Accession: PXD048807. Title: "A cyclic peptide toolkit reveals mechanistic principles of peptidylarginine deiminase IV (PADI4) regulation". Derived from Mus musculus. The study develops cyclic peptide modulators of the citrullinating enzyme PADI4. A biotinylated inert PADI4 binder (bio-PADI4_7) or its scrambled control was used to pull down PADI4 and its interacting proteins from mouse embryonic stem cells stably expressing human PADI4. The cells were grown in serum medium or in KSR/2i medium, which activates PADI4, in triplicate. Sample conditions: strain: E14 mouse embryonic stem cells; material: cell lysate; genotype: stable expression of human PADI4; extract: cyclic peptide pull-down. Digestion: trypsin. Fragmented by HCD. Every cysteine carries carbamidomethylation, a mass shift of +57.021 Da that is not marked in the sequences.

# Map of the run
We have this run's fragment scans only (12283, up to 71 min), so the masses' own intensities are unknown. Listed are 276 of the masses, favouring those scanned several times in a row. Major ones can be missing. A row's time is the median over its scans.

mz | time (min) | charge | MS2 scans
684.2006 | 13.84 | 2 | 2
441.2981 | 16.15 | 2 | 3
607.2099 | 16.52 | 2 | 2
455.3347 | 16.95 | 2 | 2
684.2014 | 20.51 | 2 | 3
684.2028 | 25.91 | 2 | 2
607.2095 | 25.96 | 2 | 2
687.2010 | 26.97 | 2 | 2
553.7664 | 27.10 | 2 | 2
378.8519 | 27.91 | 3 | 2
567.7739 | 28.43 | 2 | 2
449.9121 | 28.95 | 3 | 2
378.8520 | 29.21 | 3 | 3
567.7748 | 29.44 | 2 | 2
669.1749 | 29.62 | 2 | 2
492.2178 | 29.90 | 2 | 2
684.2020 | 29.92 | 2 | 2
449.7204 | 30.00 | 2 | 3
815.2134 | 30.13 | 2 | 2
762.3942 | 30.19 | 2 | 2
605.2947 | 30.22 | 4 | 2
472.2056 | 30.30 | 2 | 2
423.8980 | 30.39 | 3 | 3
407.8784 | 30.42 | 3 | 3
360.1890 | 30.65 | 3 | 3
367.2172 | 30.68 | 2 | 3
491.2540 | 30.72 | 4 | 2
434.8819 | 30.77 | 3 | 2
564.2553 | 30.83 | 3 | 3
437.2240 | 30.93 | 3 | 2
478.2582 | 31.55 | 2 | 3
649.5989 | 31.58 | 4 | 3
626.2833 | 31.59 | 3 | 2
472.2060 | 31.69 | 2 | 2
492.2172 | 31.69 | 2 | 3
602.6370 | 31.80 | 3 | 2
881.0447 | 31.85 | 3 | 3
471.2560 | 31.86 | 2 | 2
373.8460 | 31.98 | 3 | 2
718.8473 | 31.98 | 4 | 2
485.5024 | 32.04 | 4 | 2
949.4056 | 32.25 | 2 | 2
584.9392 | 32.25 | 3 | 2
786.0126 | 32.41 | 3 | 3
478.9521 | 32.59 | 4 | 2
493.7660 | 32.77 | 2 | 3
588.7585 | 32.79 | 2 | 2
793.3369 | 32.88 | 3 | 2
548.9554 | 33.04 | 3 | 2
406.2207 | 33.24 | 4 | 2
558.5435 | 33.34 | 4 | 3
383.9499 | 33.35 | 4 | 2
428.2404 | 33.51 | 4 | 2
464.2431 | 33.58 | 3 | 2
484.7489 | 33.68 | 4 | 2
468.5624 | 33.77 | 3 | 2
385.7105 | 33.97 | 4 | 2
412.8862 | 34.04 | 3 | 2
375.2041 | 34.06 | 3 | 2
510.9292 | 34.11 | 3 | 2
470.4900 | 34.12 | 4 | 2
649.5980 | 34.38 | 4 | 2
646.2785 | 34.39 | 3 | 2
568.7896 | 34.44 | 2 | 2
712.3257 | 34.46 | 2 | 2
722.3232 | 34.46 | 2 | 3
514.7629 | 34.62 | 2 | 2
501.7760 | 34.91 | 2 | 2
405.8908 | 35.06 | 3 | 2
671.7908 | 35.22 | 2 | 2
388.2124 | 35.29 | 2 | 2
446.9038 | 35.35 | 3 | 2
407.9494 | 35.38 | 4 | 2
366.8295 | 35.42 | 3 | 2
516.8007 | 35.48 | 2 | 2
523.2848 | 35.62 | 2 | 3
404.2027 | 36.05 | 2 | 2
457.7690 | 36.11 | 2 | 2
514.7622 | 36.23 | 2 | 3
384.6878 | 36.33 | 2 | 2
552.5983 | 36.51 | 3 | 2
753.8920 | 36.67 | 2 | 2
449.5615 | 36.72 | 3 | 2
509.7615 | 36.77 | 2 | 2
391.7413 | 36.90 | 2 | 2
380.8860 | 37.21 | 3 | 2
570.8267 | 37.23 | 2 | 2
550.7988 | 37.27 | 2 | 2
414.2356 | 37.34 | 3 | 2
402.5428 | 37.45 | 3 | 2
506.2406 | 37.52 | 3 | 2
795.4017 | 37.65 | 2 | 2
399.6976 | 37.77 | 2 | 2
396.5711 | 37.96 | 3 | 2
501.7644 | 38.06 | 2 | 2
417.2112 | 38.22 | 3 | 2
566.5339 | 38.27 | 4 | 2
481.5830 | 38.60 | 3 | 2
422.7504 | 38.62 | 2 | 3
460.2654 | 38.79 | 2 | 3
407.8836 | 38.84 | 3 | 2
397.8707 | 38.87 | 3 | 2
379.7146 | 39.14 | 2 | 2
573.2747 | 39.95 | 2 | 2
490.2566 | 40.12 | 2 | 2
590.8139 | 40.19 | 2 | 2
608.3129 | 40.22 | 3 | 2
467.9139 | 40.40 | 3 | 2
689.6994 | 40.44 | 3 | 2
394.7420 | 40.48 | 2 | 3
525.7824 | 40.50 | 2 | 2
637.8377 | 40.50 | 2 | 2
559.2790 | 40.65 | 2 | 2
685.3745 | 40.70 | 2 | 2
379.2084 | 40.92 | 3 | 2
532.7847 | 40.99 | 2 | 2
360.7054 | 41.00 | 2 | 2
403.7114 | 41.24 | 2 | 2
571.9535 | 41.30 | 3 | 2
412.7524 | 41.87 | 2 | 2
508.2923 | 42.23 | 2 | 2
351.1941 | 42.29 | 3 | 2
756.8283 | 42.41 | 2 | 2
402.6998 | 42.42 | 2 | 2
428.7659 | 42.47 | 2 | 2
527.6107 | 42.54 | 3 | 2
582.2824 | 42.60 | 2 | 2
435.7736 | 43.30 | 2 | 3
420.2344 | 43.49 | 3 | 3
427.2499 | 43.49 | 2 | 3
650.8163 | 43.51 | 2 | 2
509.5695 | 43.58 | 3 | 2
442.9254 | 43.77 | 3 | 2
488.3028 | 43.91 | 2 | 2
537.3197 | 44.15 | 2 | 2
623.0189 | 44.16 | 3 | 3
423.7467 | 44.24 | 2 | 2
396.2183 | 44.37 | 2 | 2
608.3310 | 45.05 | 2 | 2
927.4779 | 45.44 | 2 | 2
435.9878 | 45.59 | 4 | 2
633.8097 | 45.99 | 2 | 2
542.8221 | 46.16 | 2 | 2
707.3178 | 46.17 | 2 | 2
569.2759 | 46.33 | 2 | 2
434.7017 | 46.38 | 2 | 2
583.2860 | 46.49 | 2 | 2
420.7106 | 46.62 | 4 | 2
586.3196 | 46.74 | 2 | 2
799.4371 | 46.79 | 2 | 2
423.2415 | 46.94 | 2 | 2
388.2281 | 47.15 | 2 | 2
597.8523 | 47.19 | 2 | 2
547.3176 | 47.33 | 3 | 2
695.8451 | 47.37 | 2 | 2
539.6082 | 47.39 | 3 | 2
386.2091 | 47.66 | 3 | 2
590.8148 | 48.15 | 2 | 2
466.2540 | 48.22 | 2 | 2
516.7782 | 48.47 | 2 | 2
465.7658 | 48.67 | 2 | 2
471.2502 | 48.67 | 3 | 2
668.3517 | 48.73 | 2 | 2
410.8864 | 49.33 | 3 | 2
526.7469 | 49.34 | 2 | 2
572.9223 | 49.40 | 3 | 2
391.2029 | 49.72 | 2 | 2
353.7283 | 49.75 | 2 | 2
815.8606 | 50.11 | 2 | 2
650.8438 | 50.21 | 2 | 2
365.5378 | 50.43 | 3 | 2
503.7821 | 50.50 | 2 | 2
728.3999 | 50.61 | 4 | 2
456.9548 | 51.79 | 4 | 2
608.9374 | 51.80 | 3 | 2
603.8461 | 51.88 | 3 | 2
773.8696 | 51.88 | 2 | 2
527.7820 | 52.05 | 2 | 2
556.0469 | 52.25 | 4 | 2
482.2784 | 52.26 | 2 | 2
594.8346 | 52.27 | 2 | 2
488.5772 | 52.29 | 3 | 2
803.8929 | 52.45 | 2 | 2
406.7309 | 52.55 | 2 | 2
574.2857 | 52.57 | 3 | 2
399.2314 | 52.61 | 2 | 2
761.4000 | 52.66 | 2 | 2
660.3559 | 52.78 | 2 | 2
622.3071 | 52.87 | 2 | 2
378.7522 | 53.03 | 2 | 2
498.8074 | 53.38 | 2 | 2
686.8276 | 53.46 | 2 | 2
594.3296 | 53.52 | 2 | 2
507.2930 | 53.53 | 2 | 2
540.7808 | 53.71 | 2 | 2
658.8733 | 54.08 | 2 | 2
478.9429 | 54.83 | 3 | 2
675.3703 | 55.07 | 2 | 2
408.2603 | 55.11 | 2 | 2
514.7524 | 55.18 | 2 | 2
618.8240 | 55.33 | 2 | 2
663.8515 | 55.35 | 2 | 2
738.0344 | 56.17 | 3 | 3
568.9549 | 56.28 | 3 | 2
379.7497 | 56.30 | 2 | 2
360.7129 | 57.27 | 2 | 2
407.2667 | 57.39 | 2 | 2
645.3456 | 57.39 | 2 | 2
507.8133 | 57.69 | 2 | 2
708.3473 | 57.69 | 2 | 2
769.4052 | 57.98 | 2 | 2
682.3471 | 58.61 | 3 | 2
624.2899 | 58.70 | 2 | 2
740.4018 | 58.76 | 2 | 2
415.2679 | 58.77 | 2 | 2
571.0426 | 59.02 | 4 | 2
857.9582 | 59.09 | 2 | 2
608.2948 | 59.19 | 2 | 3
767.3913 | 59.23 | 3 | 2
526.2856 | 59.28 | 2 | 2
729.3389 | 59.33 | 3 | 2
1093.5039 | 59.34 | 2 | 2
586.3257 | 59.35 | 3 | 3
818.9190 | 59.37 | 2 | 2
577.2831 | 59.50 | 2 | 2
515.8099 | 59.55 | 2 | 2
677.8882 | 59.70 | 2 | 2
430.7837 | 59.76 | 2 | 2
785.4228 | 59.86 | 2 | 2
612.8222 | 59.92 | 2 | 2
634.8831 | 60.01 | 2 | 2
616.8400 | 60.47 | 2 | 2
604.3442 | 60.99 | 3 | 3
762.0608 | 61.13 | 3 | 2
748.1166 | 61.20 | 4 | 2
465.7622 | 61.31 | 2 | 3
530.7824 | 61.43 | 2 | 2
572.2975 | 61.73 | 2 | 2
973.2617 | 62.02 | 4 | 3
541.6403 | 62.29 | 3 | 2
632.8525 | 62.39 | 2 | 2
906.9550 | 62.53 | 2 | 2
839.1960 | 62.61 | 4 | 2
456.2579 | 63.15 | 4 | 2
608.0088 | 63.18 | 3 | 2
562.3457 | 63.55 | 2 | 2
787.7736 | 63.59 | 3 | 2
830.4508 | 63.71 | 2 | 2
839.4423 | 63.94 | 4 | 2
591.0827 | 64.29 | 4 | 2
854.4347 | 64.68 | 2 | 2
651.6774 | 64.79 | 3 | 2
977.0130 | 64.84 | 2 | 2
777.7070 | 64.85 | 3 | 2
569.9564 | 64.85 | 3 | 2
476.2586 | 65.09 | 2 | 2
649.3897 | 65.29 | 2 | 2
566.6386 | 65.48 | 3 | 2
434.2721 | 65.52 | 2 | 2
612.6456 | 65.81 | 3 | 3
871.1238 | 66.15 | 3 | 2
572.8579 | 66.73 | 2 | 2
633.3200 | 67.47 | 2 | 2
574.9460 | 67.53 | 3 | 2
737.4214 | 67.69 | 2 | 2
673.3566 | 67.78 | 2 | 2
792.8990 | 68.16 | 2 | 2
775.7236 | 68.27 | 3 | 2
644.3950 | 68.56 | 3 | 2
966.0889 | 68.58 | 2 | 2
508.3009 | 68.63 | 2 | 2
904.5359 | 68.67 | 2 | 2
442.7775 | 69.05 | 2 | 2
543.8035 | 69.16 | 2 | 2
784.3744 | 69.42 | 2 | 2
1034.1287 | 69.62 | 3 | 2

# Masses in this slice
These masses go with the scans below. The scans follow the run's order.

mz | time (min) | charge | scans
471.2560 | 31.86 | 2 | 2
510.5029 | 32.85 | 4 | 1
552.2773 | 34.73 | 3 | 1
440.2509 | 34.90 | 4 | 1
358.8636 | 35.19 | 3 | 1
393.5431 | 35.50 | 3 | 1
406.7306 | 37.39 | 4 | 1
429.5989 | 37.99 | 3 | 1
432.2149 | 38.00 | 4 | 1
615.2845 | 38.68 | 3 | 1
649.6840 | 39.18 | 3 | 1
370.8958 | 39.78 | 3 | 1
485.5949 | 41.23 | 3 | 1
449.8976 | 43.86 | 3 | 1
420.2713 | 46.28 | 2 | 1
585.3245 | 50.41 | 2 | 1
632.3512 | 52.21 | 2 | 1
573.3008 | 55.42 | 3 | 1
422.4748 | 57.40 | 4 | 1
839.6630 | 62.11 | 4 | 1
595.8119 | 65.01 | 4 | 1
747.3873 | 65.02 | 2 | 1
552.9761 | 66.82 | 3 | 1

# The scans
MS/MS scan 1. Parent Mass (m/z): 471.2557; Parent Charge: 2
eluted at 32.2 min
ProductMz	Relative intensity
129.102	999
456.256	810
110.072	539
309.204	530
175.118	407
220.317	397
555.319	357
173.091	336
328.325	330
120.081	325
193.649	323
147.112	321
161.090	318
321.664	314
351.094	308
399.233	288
What each peak is: y1 (175.118), y4 (456.256), y5 (555.319), b2 (173.091)
Candidate sequences:
- ATVDVPPSR, probability 0.98

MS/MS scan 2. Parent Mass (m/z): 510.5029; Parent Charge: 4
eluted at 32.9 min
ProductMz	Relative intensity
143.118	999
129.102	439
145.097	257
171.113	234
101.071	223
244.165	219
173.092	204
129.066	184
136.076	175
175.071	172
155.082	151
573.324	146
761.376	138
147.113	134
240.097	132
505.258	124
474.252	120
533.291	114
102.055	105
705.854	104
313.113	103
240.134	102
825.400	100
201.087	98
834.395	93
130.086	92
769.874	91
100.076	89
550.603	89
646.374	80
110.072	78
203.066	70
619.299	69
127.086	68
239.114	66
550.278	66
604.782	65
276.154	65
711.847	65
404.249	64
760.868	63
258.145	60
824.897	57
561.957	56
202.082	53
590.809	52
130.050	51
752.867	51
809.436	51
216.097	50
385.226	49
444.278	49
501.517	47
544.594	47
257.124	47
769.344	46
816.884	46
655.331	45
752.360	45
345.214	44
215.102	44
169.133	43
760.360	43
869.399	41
What each peak is: y1 (147.113), y2 (276.154), y3 (404.249), y4 (533.291), y5 (646.374), y6 (809.436), y9++ (590.809), y10++ (655.331), y11++ (705.854), y12++ (769.874), b2 (171.113), y1-H2O (129.102), y1-NH3 (130.086), y12-H2O++ (760.868), y12-NH3++ (761.376), y13-H2O++ (824.897), y13-NH3++ (825.400), a2 (143.118), a3 (258.145), Imm-Q (101.071), Imm-E (102.055), Imm-Y (136.076)
Candidate sequences:
- AVDSQQTEKENYLEKEK, probability 0.99

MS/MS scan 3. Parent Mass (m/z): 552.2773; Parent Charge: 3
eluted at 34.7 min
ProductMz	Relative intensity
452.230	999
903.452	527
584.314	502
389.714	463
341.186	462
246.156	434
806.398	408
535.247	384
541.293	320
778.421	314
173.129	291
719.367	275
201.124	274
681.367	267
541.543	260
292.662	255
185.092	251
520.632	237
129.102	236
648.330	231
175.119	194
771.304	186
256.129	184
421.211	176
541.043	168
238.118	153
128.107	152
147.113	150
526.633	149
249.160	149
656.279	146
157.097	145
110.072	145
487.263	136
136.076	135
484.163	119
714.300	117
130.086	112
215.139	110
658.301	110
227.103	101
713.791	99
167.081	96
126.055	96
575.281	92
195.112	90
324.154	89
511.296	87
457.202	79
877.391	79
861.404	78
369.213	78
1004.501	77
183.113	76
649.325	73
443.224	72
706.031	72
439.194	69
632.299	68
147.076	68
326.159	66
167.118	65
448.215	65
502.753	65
What each peak is: y1 (175.119), y4 (487.263), y5 (584.314), y5++ (292.662), y6 (681.367), y6++ (341.186), y7 (778.421), y7++ (389.714), y9 (1004.501), y9++ (502.753), b6 (457.202), b10 (877.391), b6-H2O (439.194), a2 (147.076), int. PPE (324.154), int. PPPE (421.211), int. PGPPPE (575.281)
Candidate sequences:
- SSAGPGPPPEPPPPSQR, probability 0.90

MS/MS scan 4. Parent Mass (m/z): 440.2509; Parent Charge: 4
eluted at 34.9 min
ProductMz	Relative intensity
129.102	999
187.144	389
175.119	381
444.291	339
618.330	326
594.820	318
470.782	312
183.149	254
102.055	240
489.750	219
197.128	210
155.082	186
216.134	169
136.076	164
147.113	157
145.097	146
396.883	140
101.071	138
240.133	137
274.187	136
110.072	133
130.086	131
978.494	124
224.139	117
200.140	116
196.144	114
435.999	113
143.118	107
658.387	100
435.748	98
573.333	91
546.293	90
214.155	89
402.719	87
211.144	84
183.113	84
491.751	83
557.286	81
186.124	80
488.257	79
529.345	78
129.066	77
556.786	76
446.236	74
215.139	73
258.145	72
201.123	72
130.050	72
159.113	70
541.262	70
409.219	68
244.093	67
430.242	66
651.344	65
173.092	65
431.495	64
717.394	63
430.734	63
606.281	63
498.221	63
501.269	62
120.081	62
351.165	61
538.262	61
What each peak is: y1 (175.119), y5 (618.330), y6 (717.394), y7++ (402.719), y8++ (446.236), y9 (978.494), y9++ (489.750), y10++ (546.293), y11++ (594.820), y11+++ (396.883), b2-H2O (224.139), a1 (101.071), a2 (214.155), p-H2O++++ (435.748), p-NH3++++ (435.999)
Candidate sequences:
- QLISKPLSSSVSNNKR, probability 0.99

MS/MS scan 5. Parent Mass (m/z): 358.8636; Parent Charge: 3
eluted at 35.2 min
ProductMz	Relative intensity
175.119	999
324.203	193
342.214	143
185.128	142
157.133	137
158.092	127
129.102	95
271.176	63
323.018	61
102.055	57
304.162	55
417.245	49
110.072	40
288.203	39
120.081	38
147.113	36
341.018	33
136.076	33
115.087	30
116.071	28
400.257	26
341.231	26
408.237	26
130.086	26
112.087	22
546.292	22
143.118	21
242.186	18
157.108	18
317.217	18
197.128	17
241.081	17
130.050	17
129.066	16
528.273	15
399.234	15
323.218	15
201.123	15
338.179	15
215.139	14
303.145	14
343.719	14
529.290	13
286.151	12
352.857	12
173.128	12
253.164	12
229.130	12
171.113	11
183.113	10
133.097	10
What each peak is: y1 (175.119), y2 (304.162), y3 (417.245), y4 (546.292), b2 (242.186), b4 (400.257), y1-H2O (157.108), y1-NH3 (158.092), y2-H2O (286.151), y3-H2O (399.234), y4-H2O (528.273), p-H2O+++ (352.857), int. LS-CO (173.128), int. LS-H2O (183.113), int. LS (201.123), Imm-E (102.055), Imm-R-NH3 (112.087)
Candidate sequences:
- KLSAEELER, probability 0.99

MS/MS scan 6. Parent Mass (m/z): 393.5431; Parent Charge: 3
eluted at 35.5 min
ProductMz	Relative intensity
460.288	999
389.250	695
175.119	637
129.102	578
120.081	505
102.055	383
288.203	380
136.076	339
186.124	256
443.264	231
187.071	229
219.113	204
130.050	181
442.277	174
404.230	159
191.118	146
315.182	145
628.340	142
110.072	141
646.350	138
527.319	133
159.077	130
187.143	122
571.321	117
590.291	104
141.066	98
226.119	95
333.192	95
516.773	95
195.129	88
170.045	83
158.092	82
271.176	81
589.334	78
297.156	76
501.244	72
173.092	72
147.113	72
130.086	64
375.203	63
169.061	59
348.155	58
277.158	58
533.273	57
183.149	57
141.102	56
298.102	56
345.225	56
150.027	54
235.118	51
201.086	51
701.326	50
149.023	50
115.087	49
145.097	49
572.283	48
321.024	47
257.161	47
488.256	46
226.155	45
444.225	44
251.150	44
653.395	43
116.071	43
What each peak is: y1 (175.119), y2 (288.203), y3 (389.250), y3++ (195.129), y4 (460.288), y5 (589.334), y6 (646.350), b2 (186.124), b3 (333.192), b4 (404.230), b5 (533.273), b6 (590.291), y1-NH3 (158.092), y2-NH3 (271.176), y4-H2O (442.277), y4-NH3 (443.264), y5-H2O (571.321), y6-H2O (628.340), b3-H2O (315.182), b6-H2O (572.283), b7-H2O (701.326), int. AT-CO (145.097), int. EG-CO (159.077), int. EG-H2O (169.061), int. AT (173.092), int. EG (187.071), int. FA-CO (191.118), int. AE (201.086), int. FA (219.113), int. FAE (348.155), Imm-E (102.055), Imm-F (120.081)
Candidate sequences:
- GKFAEGEATLR, probability 0.99

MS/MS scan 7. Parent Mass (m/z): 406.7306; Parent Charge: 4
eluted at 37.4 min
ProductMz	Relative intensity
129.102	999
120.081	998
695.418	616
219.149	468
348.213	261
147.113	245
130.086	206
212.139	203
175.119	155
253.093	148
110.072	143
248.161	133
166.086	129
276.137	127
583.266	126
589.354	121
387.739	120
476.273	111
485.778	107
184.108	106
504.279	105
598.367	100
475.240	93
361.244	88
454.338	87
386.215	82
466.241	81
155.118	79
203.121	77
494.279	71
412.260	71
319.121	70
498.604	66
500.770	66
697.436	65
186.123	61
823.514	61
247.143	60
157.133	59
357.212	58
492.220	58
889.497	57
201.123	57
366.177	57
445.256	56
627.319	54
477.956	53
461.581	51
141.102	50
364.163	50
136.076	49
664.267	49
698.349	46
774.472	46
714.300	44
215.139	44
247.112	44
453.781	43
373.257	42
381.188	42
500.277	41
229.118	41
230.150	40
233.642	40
What each peak is: y1 (147.113), y2 (248.161), y3 (361.244), y4 (476.273), y5 (589.354), y7 (774.472), y7++ (387.739), y8 (889.497), y8++ (445.256), y12+++ (461.581), y13+++ (504.279), b3 (357.212), b5+++ (203.121), y1-H2O (129.102), y1-NH3 (130.086), y2-H2O (230.150), y9-H2O++ (500.277), y9-NH3++ (500.770), int. DHL (366.177), int. KDH (381.188), Imm-H (110.072)
Candidate sequences:
- IKDHLQN(+0.98)GKLDLTK, probability 0.99

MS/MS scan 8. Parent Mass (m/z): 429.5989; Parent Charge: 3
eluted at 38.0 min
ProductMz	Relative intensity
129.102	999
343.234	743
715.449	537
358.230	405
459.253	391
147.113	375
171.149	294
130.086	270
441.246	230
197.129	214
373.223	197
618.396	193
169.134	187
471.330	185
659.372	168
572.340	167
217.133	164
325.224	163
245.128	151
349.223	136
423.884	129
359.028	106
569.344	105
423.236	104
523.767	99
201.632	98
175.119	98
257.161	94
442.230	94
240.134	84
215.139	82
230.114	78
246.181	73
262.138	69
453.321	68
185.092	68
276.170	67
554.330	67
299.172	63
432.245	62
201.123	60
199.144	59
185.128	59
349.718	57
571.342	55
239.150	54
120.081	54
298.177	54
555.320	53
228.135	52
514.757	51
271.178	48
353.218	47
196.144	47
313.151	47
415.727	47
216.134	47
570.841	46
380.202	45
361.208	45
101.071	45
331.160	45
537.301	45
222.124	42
What each peak is: y1 (147.113), y2 (246.181), y3 (343.234), y4 (471.330), y5 (618.396), y6 (715.449), y6++ (358.230), b2 (257.161), b4 (459.253), b5 (572.340), b10++ (570.841), y1-H2O (129.102), y1-NH3 (130.086), y3-H2O (325.224), y4-H2O (453.321), y6-NH3++ (349.718), b2-H2O (239.150), b2-NH3 (240.134), b4-H2O (441.246), b4-NH3 (442.230), b5-H2O (554.330), int. PV-CO (169.134), int. PV (197.129), int. TL (215.139), int. PF-CO (217.133), int. QT (230.114), int. PF (245.128), int. FK (276.170), int. QTT-H2O (313.151), int. QTT (331.160), int. PFK (373.223), int. PFKPV (569.344), Imm-Q (101.071), Imm-F (120.081), b10++ isotope (571.342)
Candidate sequences:
- KQTTLPFKPVK, probability 0.99

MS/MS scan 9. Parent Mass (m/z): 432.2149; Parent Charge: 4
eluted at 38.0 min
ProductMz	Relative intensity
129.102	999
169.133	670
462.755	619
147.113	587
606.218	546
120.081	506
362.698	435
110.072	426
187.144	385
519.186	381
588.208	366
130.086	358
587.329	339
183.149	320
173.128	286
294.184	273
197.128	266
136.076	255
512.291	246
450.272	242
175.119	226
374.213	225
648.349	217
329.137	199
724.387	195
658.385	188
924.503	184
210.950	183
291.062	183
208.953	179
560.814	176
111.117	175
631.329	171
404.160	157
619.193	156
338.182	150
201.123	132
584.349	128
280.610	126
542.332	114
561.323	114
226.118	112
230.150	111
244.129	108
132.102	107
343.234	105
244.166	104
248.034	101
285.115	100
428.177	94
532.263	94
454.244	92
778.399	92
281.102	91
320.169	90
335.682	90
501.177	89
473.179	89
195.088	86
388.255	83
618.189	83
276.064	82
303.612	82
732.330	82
What each peak is: y1 (147.113), y2 (294.184), y3++ (197.128), y4 (450.272), y5 (587.329), y6 (724.387), y6++ (362.698), y8 (924.503), y8++ (462.755), y9++ (512.291), y10++ (560.814), y10+++ (374.213), b2 (244.129), b3 (404.160), b4 (519.186), b5 (606.218), b5++ (303.612), y1-H2O (129.102), y1-NH3 (130.086), y8-NH3++ (454.244), b2-H2O (226.118), b4-H2O (501.177), b5-H2O (588.208), int. SL-CO (173.128), int. HG (195.088), int. SL (201.123), int. DC (276.064), int. SLH-H2O (320.169), int. SLH (338.182), Imm-H (110.072), Imm-F (120.081)
Candidate sequences:
- KDCDSPVSLHHGVFK, probability 0.99

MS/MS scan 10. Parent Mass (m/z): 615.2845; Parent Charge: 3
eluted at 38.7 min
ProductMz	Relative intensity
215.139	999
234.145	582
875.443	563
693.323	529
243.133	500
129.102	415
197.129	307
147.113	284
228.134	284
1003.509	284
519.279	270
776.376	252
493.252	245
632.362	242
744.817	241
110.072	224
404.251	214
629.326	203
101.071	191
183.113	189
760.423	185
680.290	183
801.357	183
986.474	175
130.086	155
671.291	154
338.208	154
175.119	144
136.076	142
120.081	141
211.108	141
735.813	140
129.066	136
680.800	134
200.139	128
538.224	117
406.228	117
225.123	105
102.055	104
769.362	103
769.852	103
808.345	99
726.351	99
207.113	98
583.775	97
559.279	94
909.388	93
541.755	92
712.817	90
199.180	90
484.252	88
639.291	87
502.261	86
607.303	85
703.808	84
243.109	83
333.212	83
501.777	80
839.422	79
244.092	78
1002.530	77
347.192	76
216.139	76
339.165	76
What each peak is: y1 (147.113), y2 (234.145), y7 (693.323), y8 (808.345), y13++ (680.290), y14++ (744.817), y15++ (801.357), b2 (243.133), y1-H2O (129.102), y1-NH3 (130.086), y7-CH4SO (629.326), y13-H2O++ (671.291), y14-CH4SO++ (712.817), y14-H2O++ (735.813), y15-CH4SO++ (769.362), b2-H2O (225.123), b3-H2O (338.208), a1 (102.055), a2 (215.139), Imm-H (110.072)
Candidate sequences:
- EILEEGVEHDPGM(+15.99)SASK, probability 0.90
Another precursor seems to contribute: LNQDQLDAVSK (2+), giving b2 (228.134), y3 (333.212), y4 (404.251), y5 (519.279), y6 (632.362), y7 (760.423), y8 (875.443), y9 (1003.509)

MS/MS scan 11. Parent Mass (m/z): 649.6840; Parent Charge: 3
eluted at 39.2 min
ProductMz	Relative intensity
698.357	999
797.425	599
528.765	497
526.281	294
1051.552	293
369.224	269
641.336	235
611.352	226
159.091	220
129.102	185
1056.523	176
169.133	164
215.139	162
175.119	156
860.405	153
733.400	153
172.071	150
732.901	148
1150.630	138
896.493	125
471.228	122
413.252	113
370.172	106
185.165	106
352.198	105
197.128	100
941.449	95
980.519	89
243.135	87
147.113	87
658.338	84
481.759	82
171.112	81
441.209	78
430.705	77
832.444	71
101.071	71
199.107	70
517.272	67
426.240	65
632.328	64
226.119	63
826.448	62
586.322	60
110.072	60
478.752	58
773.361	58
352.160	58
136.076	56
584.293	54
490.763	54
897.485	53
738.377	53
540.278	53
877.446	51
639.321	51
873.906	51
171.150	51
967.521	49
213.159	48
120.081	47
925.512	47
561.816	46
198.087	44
What each peak is: y1 (175.119), y3 (369.224), y6 (641.336), y7 (698.357), y8 (797.425), y9 (896.493), y10 (967.521), b4 (413.252), b6 (611.352), b10 (980.519), b10++ (490.763), b11 (1051.552), b11++ (526.281), b12 (1150.630), y3-NH3 (352.198), b10-H2O++ (481.759), b11-H2O++ (517.272), int. AV (171.112), int. GN (172.071), int. PT (199.107), int. QP (226.119), int. PGSQ (370.172), int. PGSQA (441.209), int. PGSQAV (540.278), Imm-Q (101.071)
Candidate sequences:
- KGNLPTPGSQAVVGGSQPPR, probability 0.90

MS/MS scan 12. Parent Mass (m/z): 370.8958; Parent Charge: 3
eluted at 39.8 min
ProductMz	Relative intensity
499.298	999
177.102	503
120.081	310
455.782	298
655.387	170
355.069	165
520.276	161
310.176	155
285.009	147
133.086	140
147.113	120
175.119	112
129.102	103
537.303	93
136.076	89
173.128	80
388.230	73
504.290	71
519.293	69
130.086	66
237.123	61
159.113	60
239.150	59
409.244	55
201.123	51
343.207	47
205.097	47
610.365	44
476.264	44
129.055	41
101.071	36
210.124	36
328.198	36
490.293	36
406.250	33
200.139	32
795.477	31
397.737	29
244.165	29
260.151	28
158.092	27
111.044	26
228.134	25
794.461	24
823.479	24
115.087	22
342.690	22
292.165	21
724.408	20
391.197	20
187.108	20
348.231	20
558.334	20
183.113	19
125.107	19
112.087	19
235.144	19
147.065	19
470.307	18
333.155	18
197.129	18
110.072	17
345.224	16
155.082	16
What each peak is: y1 (175.119), y4 (388.230), y6 (558.334), y7 (655.387), y7++ (328.198), y8++ (406.250), y9++ (455.782), y10++ (499.298), b2 (201.123), b6 (610.365), y1-NH3 (158.092), y8-NH3 (794.461), y8-NH3++ (397.737), y10-H2O++ (490.293), b2-H2O (183.113), a2 (173.128), int. GIG (228.134), int. SVR (343.207), Imm-R-NH3 (112.087)
Candidate sequences:
- LSVRPGIGGVR, probability 0.99

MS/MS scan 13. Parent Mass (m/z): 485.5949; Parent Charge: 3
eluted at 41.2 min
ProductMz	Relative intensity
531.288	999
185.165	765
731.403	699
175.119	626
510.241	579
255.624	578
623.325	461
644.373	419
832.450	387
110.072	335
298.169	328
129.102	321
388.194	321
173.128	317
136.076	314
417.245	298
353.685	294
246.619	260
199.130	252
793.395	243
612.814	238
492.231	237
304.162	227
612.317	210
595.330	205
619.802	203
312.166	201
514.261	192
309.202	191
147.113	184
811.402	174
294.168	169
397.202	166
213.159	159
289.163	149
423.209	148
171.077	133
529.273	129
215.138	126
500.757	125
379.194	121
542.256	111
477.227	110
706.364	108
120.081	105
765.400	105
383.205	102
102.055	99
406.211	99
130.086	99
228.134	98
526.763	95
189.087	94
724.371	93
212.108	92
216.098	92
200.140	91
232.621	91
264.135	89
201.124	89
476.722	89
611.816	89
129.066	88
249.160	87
What each peak is: y1 (175.119), y2 (304.162), y3 (417.245), y4 (531.288), y5 (644.373), y6 (731.403), y7 (832.450), b2 (294.168), b3 (423.209), b3++ (212.108), b4 (510.241), b4++ (255.624), b5 (623.325), b5++ (312.166), b6 (724.371), b7 (811.402), y4-NH3 (514.261), b4-H2O (492.231), b4-H2O++ (246.619), b6-H2O (706.364), b6-H2O++ (353.685), b7-H2O (793.395), b7-H2O++ (397.202), a5 (595.330), int. TS-H2O (171.077), int. SL-CO (173.128), int. TS (189.087), int. LN-CO (200.140), int. SL (201.124), int. LT (215.138), int. LN (228.134), Imm-E (102.055), Imm-H (110.072)
Candidate sequences:
- RHESLTSLNLER, probability 0.99

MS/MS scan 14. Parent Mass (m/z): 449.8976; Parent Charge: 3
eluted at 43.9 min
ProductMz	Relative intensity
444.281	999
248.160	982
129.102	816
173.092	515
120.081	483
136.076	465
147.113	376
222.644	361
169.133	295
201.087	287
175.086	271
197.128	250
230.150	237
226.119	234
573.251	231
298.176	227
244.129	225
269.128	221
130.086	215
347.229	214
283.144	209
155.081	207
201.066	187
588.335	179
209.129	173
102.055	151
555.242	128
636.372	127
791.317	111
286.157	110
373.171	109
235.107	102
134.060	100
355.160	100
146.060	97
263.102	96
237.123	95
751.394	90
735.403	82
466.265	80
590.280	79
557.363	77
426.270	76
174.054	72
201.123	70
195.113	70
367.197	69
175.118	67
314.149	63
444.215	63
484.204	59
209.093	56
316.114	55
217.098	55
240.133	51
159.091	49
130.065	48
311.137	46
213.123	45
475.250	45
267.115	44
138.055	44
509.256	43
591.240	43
What each peak is: y1 (147.113), y2 (248.160), y3 (347.229), y4 (444.281), y4++ (222.644), y5 (557.363), b2 (201.087), b3 (316.114), b5 (573.251), b6 (791.317), y1-H2O (129.102), y1-NH3 (130.086), y2-H2O (230.150), y4-H2O (426.270), b5-H2O (555.242), a2 (173.092), int. PV-CO (169.133), int. PV (197.128), int. VT (201.123), int. DK (244.129), int. PVT (298.176), int. EDK-H2O (355.160), int. EDK (373.171), int. DKEW(+31.99) (591.240), Imm-E (102.055), Imm-W (159.091)
Candidate sequences:
- AEDKEW(+31.99)IPVTK, probability 0.90

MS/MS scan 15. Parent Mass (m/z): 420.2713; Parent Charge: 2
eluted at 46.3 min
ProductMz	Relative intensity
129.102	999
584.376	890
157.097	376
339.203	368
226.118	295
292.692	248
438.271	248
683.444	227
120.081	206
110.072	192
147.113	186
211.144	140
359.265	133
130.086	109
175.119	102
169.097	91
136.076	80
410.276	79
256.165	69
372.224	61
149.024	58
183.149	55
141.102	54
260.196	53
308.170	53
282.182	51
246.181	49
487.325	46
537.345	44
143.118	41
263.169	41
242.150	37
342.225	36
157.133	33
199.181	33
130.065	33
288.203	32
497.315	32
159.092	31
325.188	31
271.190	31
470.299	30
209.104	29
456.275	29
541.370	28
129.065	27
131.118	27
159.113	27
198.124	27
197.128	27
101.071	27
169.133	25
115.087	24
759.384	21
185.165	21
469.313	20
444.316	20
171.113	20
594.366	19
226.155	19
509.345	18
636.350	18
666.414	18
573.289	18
What each peak is: y1 (147.113), y2 (246.181), y3 (359.265), y4 (487.325), y5 (584.376), y5++ (292.692), y6 (683.444), y6++ (342.225), b2 (157.097), b3 (256.165), b6 (594.366), y1-NH3 (130.086), y4-H2O (469.313), y4-NH3 (470.299), y6-NH3 (666.414), a2 (129.102), int. VP-CO (169.133), int. VP (197.128), int. PQ-CO (198.124), int. PQ (226.118), int. QL (242.150), int. VPQ (325.188), int. PQL (339.203), int. VPQL (438.271), Imm-Q (101.071)
Candidate sequences:
- GVVPQLVK, probability 0.99

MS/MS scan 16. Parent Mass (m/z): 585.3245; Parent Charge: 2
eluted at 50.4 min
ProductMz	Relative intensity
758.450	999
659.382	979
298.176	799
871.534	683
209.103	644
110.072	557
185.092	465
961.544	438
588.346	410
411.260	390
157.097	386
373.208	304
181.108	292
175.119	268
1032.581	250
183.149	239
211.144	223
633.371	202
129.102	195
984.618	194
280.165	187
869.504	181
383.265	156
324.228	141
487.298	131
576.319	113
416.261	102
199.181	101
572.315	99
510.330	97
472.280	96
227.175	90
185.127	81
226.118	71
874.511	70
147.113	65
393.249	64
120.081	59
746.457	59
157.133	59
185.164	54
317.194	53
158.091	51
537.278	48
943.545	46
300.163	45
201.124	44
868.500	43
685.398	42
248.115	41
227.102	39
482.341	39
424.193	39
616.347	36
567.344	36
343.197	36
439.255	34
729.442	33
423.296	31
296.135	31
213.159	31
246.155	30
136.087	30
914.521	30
What each peak is: y1 (175.119), y5 (633.371), y6 (746.457), y7 (874.511), y8 (961.544), y9 (1032.581), b2 (209.103), b3 (296.135), b4 (424.193), b5 (537.278), y1-NH3 (158.091), y5-NH3 (616.347), a2 (181.108), p-H2O++ (576.319), Imm-H (110.072), Imm-F (120.081)
Candidate sequences:
- HASQLPTLFR, probability 0.99
Another precursor seems to contribute: SPILVATAVAAR (2+), giving b2 (185.092), y2 (246.155), b3 (298.176), y3 (317.194), b4 (411.260), y4 (416.261), y5 (487.298), b5 (510.330), y6 (588.346), y7 (659.382), y8 (758.450), y9 (871.534), y10 (984.618)

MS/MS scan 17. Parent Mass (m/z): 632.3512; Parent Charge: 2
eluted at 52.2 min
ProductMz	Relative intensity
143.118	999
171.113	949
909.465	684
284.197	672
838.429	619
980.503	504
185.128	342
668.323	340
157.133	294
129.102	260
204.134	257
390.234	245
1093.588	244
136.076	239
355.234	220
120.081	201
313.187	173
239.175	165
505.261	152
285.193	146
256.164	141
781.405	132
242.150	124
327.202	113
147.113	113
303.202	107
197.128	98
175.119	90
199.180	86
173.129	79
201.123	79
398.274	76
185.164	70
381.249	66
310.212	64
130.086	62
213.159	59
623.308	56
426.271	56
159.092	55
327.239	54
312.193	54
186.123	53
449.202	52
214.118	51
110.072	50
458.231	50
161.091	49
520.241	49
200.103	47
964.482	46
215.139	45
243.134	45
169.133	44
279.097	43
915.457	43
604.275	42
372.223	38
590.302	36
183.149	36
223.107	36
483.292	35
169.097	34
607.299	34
What each peak is: y1 (147.113), y2 (204.134), y3 (303.202), y4 (390.234), y5 (505.261), y6 (668.323), y7 (781.405), y8 (838.429), y9 (909.465), y10 (980.503), y11 (1093.588), b2 (171.113), b3 (284.197), b4 (355.234), b5 (426.271), b6 (483.292), y1-H2O (129.102), y1-NH3 (130.086), y2-H2O (186.123), y3-H2O (285.193), y4-H2O (372.223), a2 (143.118), a4 (327.239), a5 (398.274), int. LA-CO (157.133), int. LA (185.128), int. VL-CO (185.164), int. AAG (200.103), int. VL (213.159), int. AGL (242.150), int. LAA (256.164), int. YD (279.097), int. LAAG (313.187), int. GLYD (449.202), Imm-Y (136.076)
Candidate sequences:
- AVLAAGLYDSVGK, probability 0.99

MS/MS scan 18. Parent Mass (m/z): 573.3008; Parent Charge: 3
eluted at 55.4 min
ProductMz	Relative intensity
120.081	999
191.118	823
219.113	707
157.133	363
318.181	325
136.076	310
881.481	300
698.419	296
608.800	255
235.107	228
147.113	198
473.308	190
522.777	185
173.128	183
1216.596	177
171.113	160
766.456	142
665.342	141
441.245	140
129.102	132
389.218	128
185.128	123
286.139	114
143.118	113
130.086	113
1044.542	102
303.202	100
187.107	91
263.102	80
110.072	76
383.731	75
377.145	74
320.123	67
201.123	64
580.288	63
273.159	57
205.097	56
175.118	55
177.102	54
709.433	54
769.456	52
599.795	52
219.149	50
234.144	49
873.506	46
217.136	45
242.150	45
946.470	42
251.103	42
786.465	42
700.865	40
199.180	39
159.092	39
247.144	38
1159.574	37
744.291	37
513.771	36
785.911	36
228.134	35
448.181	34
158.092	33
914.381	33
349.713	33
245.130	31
What each peak is: y1 (147.113), y2 (234.144), y7 (786.465), y8 (873.506), y14++ (785.911), b2 (205.097), b3 (320.123), y1-H2O (129.102), y1-NH3 (130.086), a2 (177.102), int. SPT (286.139), int. FLQ (389.218), Imm-H (110.072), Imm-F (120.081)
Candidate sequences:
- FGDFLQHSPTILQSK, probability 0.99

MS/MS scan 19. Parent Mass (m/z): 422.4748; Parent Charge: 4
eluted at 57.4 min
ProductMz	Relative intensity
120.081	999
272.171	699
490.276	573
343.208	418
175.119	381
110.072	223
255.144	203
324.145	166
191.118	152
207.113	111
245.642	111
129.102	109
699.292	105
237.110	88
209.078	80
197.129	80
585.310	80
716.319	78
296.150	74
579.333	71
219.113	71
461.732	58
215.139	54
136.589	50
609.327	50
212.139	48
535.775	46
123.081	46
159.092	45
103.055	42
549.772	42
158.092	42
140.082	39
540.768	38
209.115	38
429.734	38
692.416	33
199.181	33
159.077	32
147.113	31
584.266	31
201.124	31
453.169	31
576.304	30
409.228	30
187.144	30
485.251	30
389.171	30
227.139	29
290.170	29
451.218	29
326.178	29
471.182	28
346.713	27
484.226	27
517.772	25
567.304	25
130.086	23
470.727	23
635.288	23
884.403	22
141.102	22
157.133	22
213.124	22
What each peak is: y1 (175.119), y2 (272.171), y2++ (136.589), y3 (343.208), y4 (490.276), y4++ (245.642), b2 (324.145), b3 (471.182), b4 (584.266), b5 (699.292), b9++ (549.772), y1-NH3 (158.092), y2-NH3 (255.144), y3-NH3 (326.178), b3-H2O (453.169), b7-H2O++ (461.732), b9-H2O++ (540.768), a2 (296.150), int. TG (159.077), int. LT-CO (187.144), int. FA-CO (191.118), int. LT-H2O (197.129), int. LT (215.139), int. FA (219.113), Imm-H (110.072), Imm-F (120.081), Imm-W (159.092)
Candidate sequences:
- HWM(+15.99)LDKLTGVFAPR, probability 0.99

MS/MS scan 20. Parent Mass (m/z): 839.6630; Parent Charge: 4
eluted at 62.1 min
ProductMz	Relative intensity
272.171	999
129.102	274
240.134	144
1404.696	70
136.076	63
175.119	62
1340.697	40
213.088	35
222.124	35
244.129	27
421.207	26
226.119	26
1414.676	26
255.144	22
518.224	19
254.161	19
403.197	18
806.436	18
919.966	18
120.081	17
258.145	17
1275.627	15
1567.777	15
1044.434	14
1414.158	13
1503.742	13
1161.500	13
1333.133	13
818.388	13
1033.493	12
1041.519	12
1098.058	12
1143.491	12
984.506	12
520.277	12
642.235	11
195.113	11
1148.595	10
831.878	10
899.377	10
What each peak is: y1 (175.119), y2 (272.171), y15++ (919.966), y17++ (1041.519), y18++ (1098.058), y25+++ (1033.493), b2 (258.145), b3 (421.207), b7 (899.377), b9 (1161.500), y2-H2O (254.161), y2-NH3 (255.144), b2-H2O (240.134), b3-H2O (403.197), b4-H2O (518.224), b8-H2O (1044.434), b9-H2O (1143.491), b13-H2O++ (831.878), b19-H2O++ (1148.595), int. PD (213.088), int. DK (244.129), int. LDKY (520.277), Imm-F (120.081), Imm-Y (136.076)
Candidate sequences:
- EKYDTDFYVLDKYPLAVRPFYTM(+15.99)PDPR, probability 0.90

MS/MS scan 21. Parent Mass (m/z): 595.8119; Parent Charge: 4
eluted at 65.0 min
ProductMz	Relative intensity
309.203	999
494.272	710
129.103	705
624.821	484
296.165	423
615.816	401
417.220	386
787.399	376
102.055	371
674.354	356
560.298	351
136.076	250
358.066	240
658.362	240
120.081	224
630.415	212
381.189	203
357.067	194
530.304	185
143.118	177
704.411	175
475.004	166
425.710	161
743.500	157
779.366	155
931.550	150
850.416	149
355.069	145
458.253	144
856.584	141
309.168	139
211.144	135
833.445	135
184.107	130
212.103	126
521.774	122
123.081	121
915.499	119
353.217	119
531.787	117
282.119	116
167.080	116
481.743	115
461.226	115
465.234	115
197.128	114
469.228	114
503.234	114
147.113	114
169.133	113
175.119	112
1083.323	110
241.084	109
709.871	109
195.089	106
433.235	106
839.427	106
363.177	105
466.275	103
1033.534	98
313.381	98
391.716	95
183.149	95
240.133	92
What each peak is: y1 (175.119), y3 (417.220), y4 (530.304), y5 (658.362), y6 (787.399), y7 (915.499), y7++ (458.253), y8++ (531.787), y9++ (560.298), y10++ (624.821), y11++ (674.354), y12++ (709.871), b2 (195.089), b3 (282.119), b4 (381.189), b5 (494.272), b6++ (296.165), b7 (704.411), b8 (833.445), b10 (1033.534), y10-H2O++ (615.816), b4-H2O (363.177), a5 (466.275), int. LP-CO (183.149), int. LP (211.144), int. PLEE (469.228), Imm-E (102.055), Imm-F (120.081)
Candidate sequences:
- GHSVLPLEEAVEGFKEQIQNR, probability 0.99

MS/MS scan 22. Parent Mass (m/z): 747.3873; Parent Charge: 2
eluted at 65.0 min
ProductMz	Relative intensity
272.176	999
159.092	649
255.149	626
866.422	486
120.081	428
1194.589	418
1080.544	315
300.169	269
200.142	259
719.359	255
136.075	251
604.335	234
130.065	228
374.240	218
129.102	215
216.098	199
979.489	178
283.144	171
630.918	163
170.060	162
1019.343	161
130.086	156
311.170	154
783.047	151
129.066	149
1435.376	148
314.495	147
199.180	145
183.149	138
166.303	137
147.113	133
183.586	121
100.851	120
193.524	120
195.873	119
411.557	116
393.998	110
What each peak is: y1 (147.113), y3 (374.240), y5 (604.335), y6 (719.359), y7 (866.422), y9 (1080.544), y10 (1194.589), b2 (300.169), y1-H2O (129.102), y1-NH3 (130.086), a2 (272.176), int. NT (216.098), Imm-F (120.081), Imm-W (159.092)
Candidate sequences:
- WLNTLFDTENLK, probability 0.99

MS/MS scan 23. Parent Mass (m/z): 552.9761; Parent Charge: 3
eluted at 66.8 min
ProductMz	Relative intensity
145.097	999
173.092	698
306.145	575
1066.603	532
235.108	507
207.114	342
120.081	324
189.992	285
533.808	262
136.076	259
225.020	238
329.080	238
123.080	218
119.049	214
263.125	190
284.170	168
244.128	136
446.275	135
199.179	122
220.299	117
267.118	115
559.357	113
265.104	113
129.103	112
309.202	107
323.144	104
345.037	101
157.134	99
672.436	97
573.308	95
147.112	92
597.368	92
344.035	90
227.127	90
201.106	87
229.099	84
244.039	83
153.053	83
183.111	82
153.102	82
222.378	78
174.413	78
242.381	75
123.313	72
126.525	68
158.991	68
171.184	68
What each peak is: y1 (147.112), y2 (284.170), y5 (597.368), y9 (1066.603), y9++ (533.808), b2 (173.092), b3 (244.128), y1-H2O (129.103), a2 (145.097), int. AAY (306.145), Imm-Y (136.076)
Candidate sequences:
- TAAYAIPMLQSLLHK, probability 0.90

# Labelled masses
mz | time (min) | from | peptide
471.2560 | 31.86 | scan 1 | ATVDVPPSR
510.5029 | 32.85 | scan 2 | AVDSQQTEKENYLEKEK
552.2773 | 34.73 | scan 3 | SSAGPGPPPEPPPPSQR
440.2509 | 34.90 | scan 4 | QLISKPLSSSVSNNKR
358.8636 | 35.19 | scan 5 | KLSAEELER
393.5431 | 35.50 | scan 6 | GKFAEGEATLR
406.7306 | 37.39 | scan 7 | IKDHLQN(+0.98)GKLDLTK
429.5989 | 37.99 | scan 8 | KQTTLPFKPVK
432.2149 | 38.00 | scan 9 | KDCDSPVSLHHGVFK
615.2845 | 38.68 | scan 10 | EILEEGVEHDPGM(+15.99)SASK
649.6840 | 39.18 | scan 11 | KGNLPTPGSQAVVGGSQPPR
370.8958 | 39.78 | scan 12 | LSVRPGIGGVR
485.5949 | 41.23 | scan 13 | RHESLTSLNLER
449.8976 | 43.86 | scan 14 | AEDKEW(+31.99)IPVTK
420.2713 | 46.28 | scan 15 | GVVPQLVK
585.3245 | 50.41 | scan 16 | HASQLPTLFR
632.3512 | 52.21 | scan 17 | AVLAAGLYDSVGK
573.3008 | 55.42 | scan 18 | FGDFLQHSPTILQSK
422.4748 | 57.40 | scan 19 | HWM(+15.99)LDKLTGVFAPR
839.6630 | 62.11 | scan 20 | EKYDTDFYVLDKYPLAVRPFYTM(+15.99)PDPR
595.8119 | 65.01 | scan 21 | GHSVLPLEEAVEGFKEQIQNR
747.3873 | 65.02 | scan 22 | WLNTLFDTENLK
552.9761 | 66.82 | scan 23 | TAAYAIPMLQSLLHK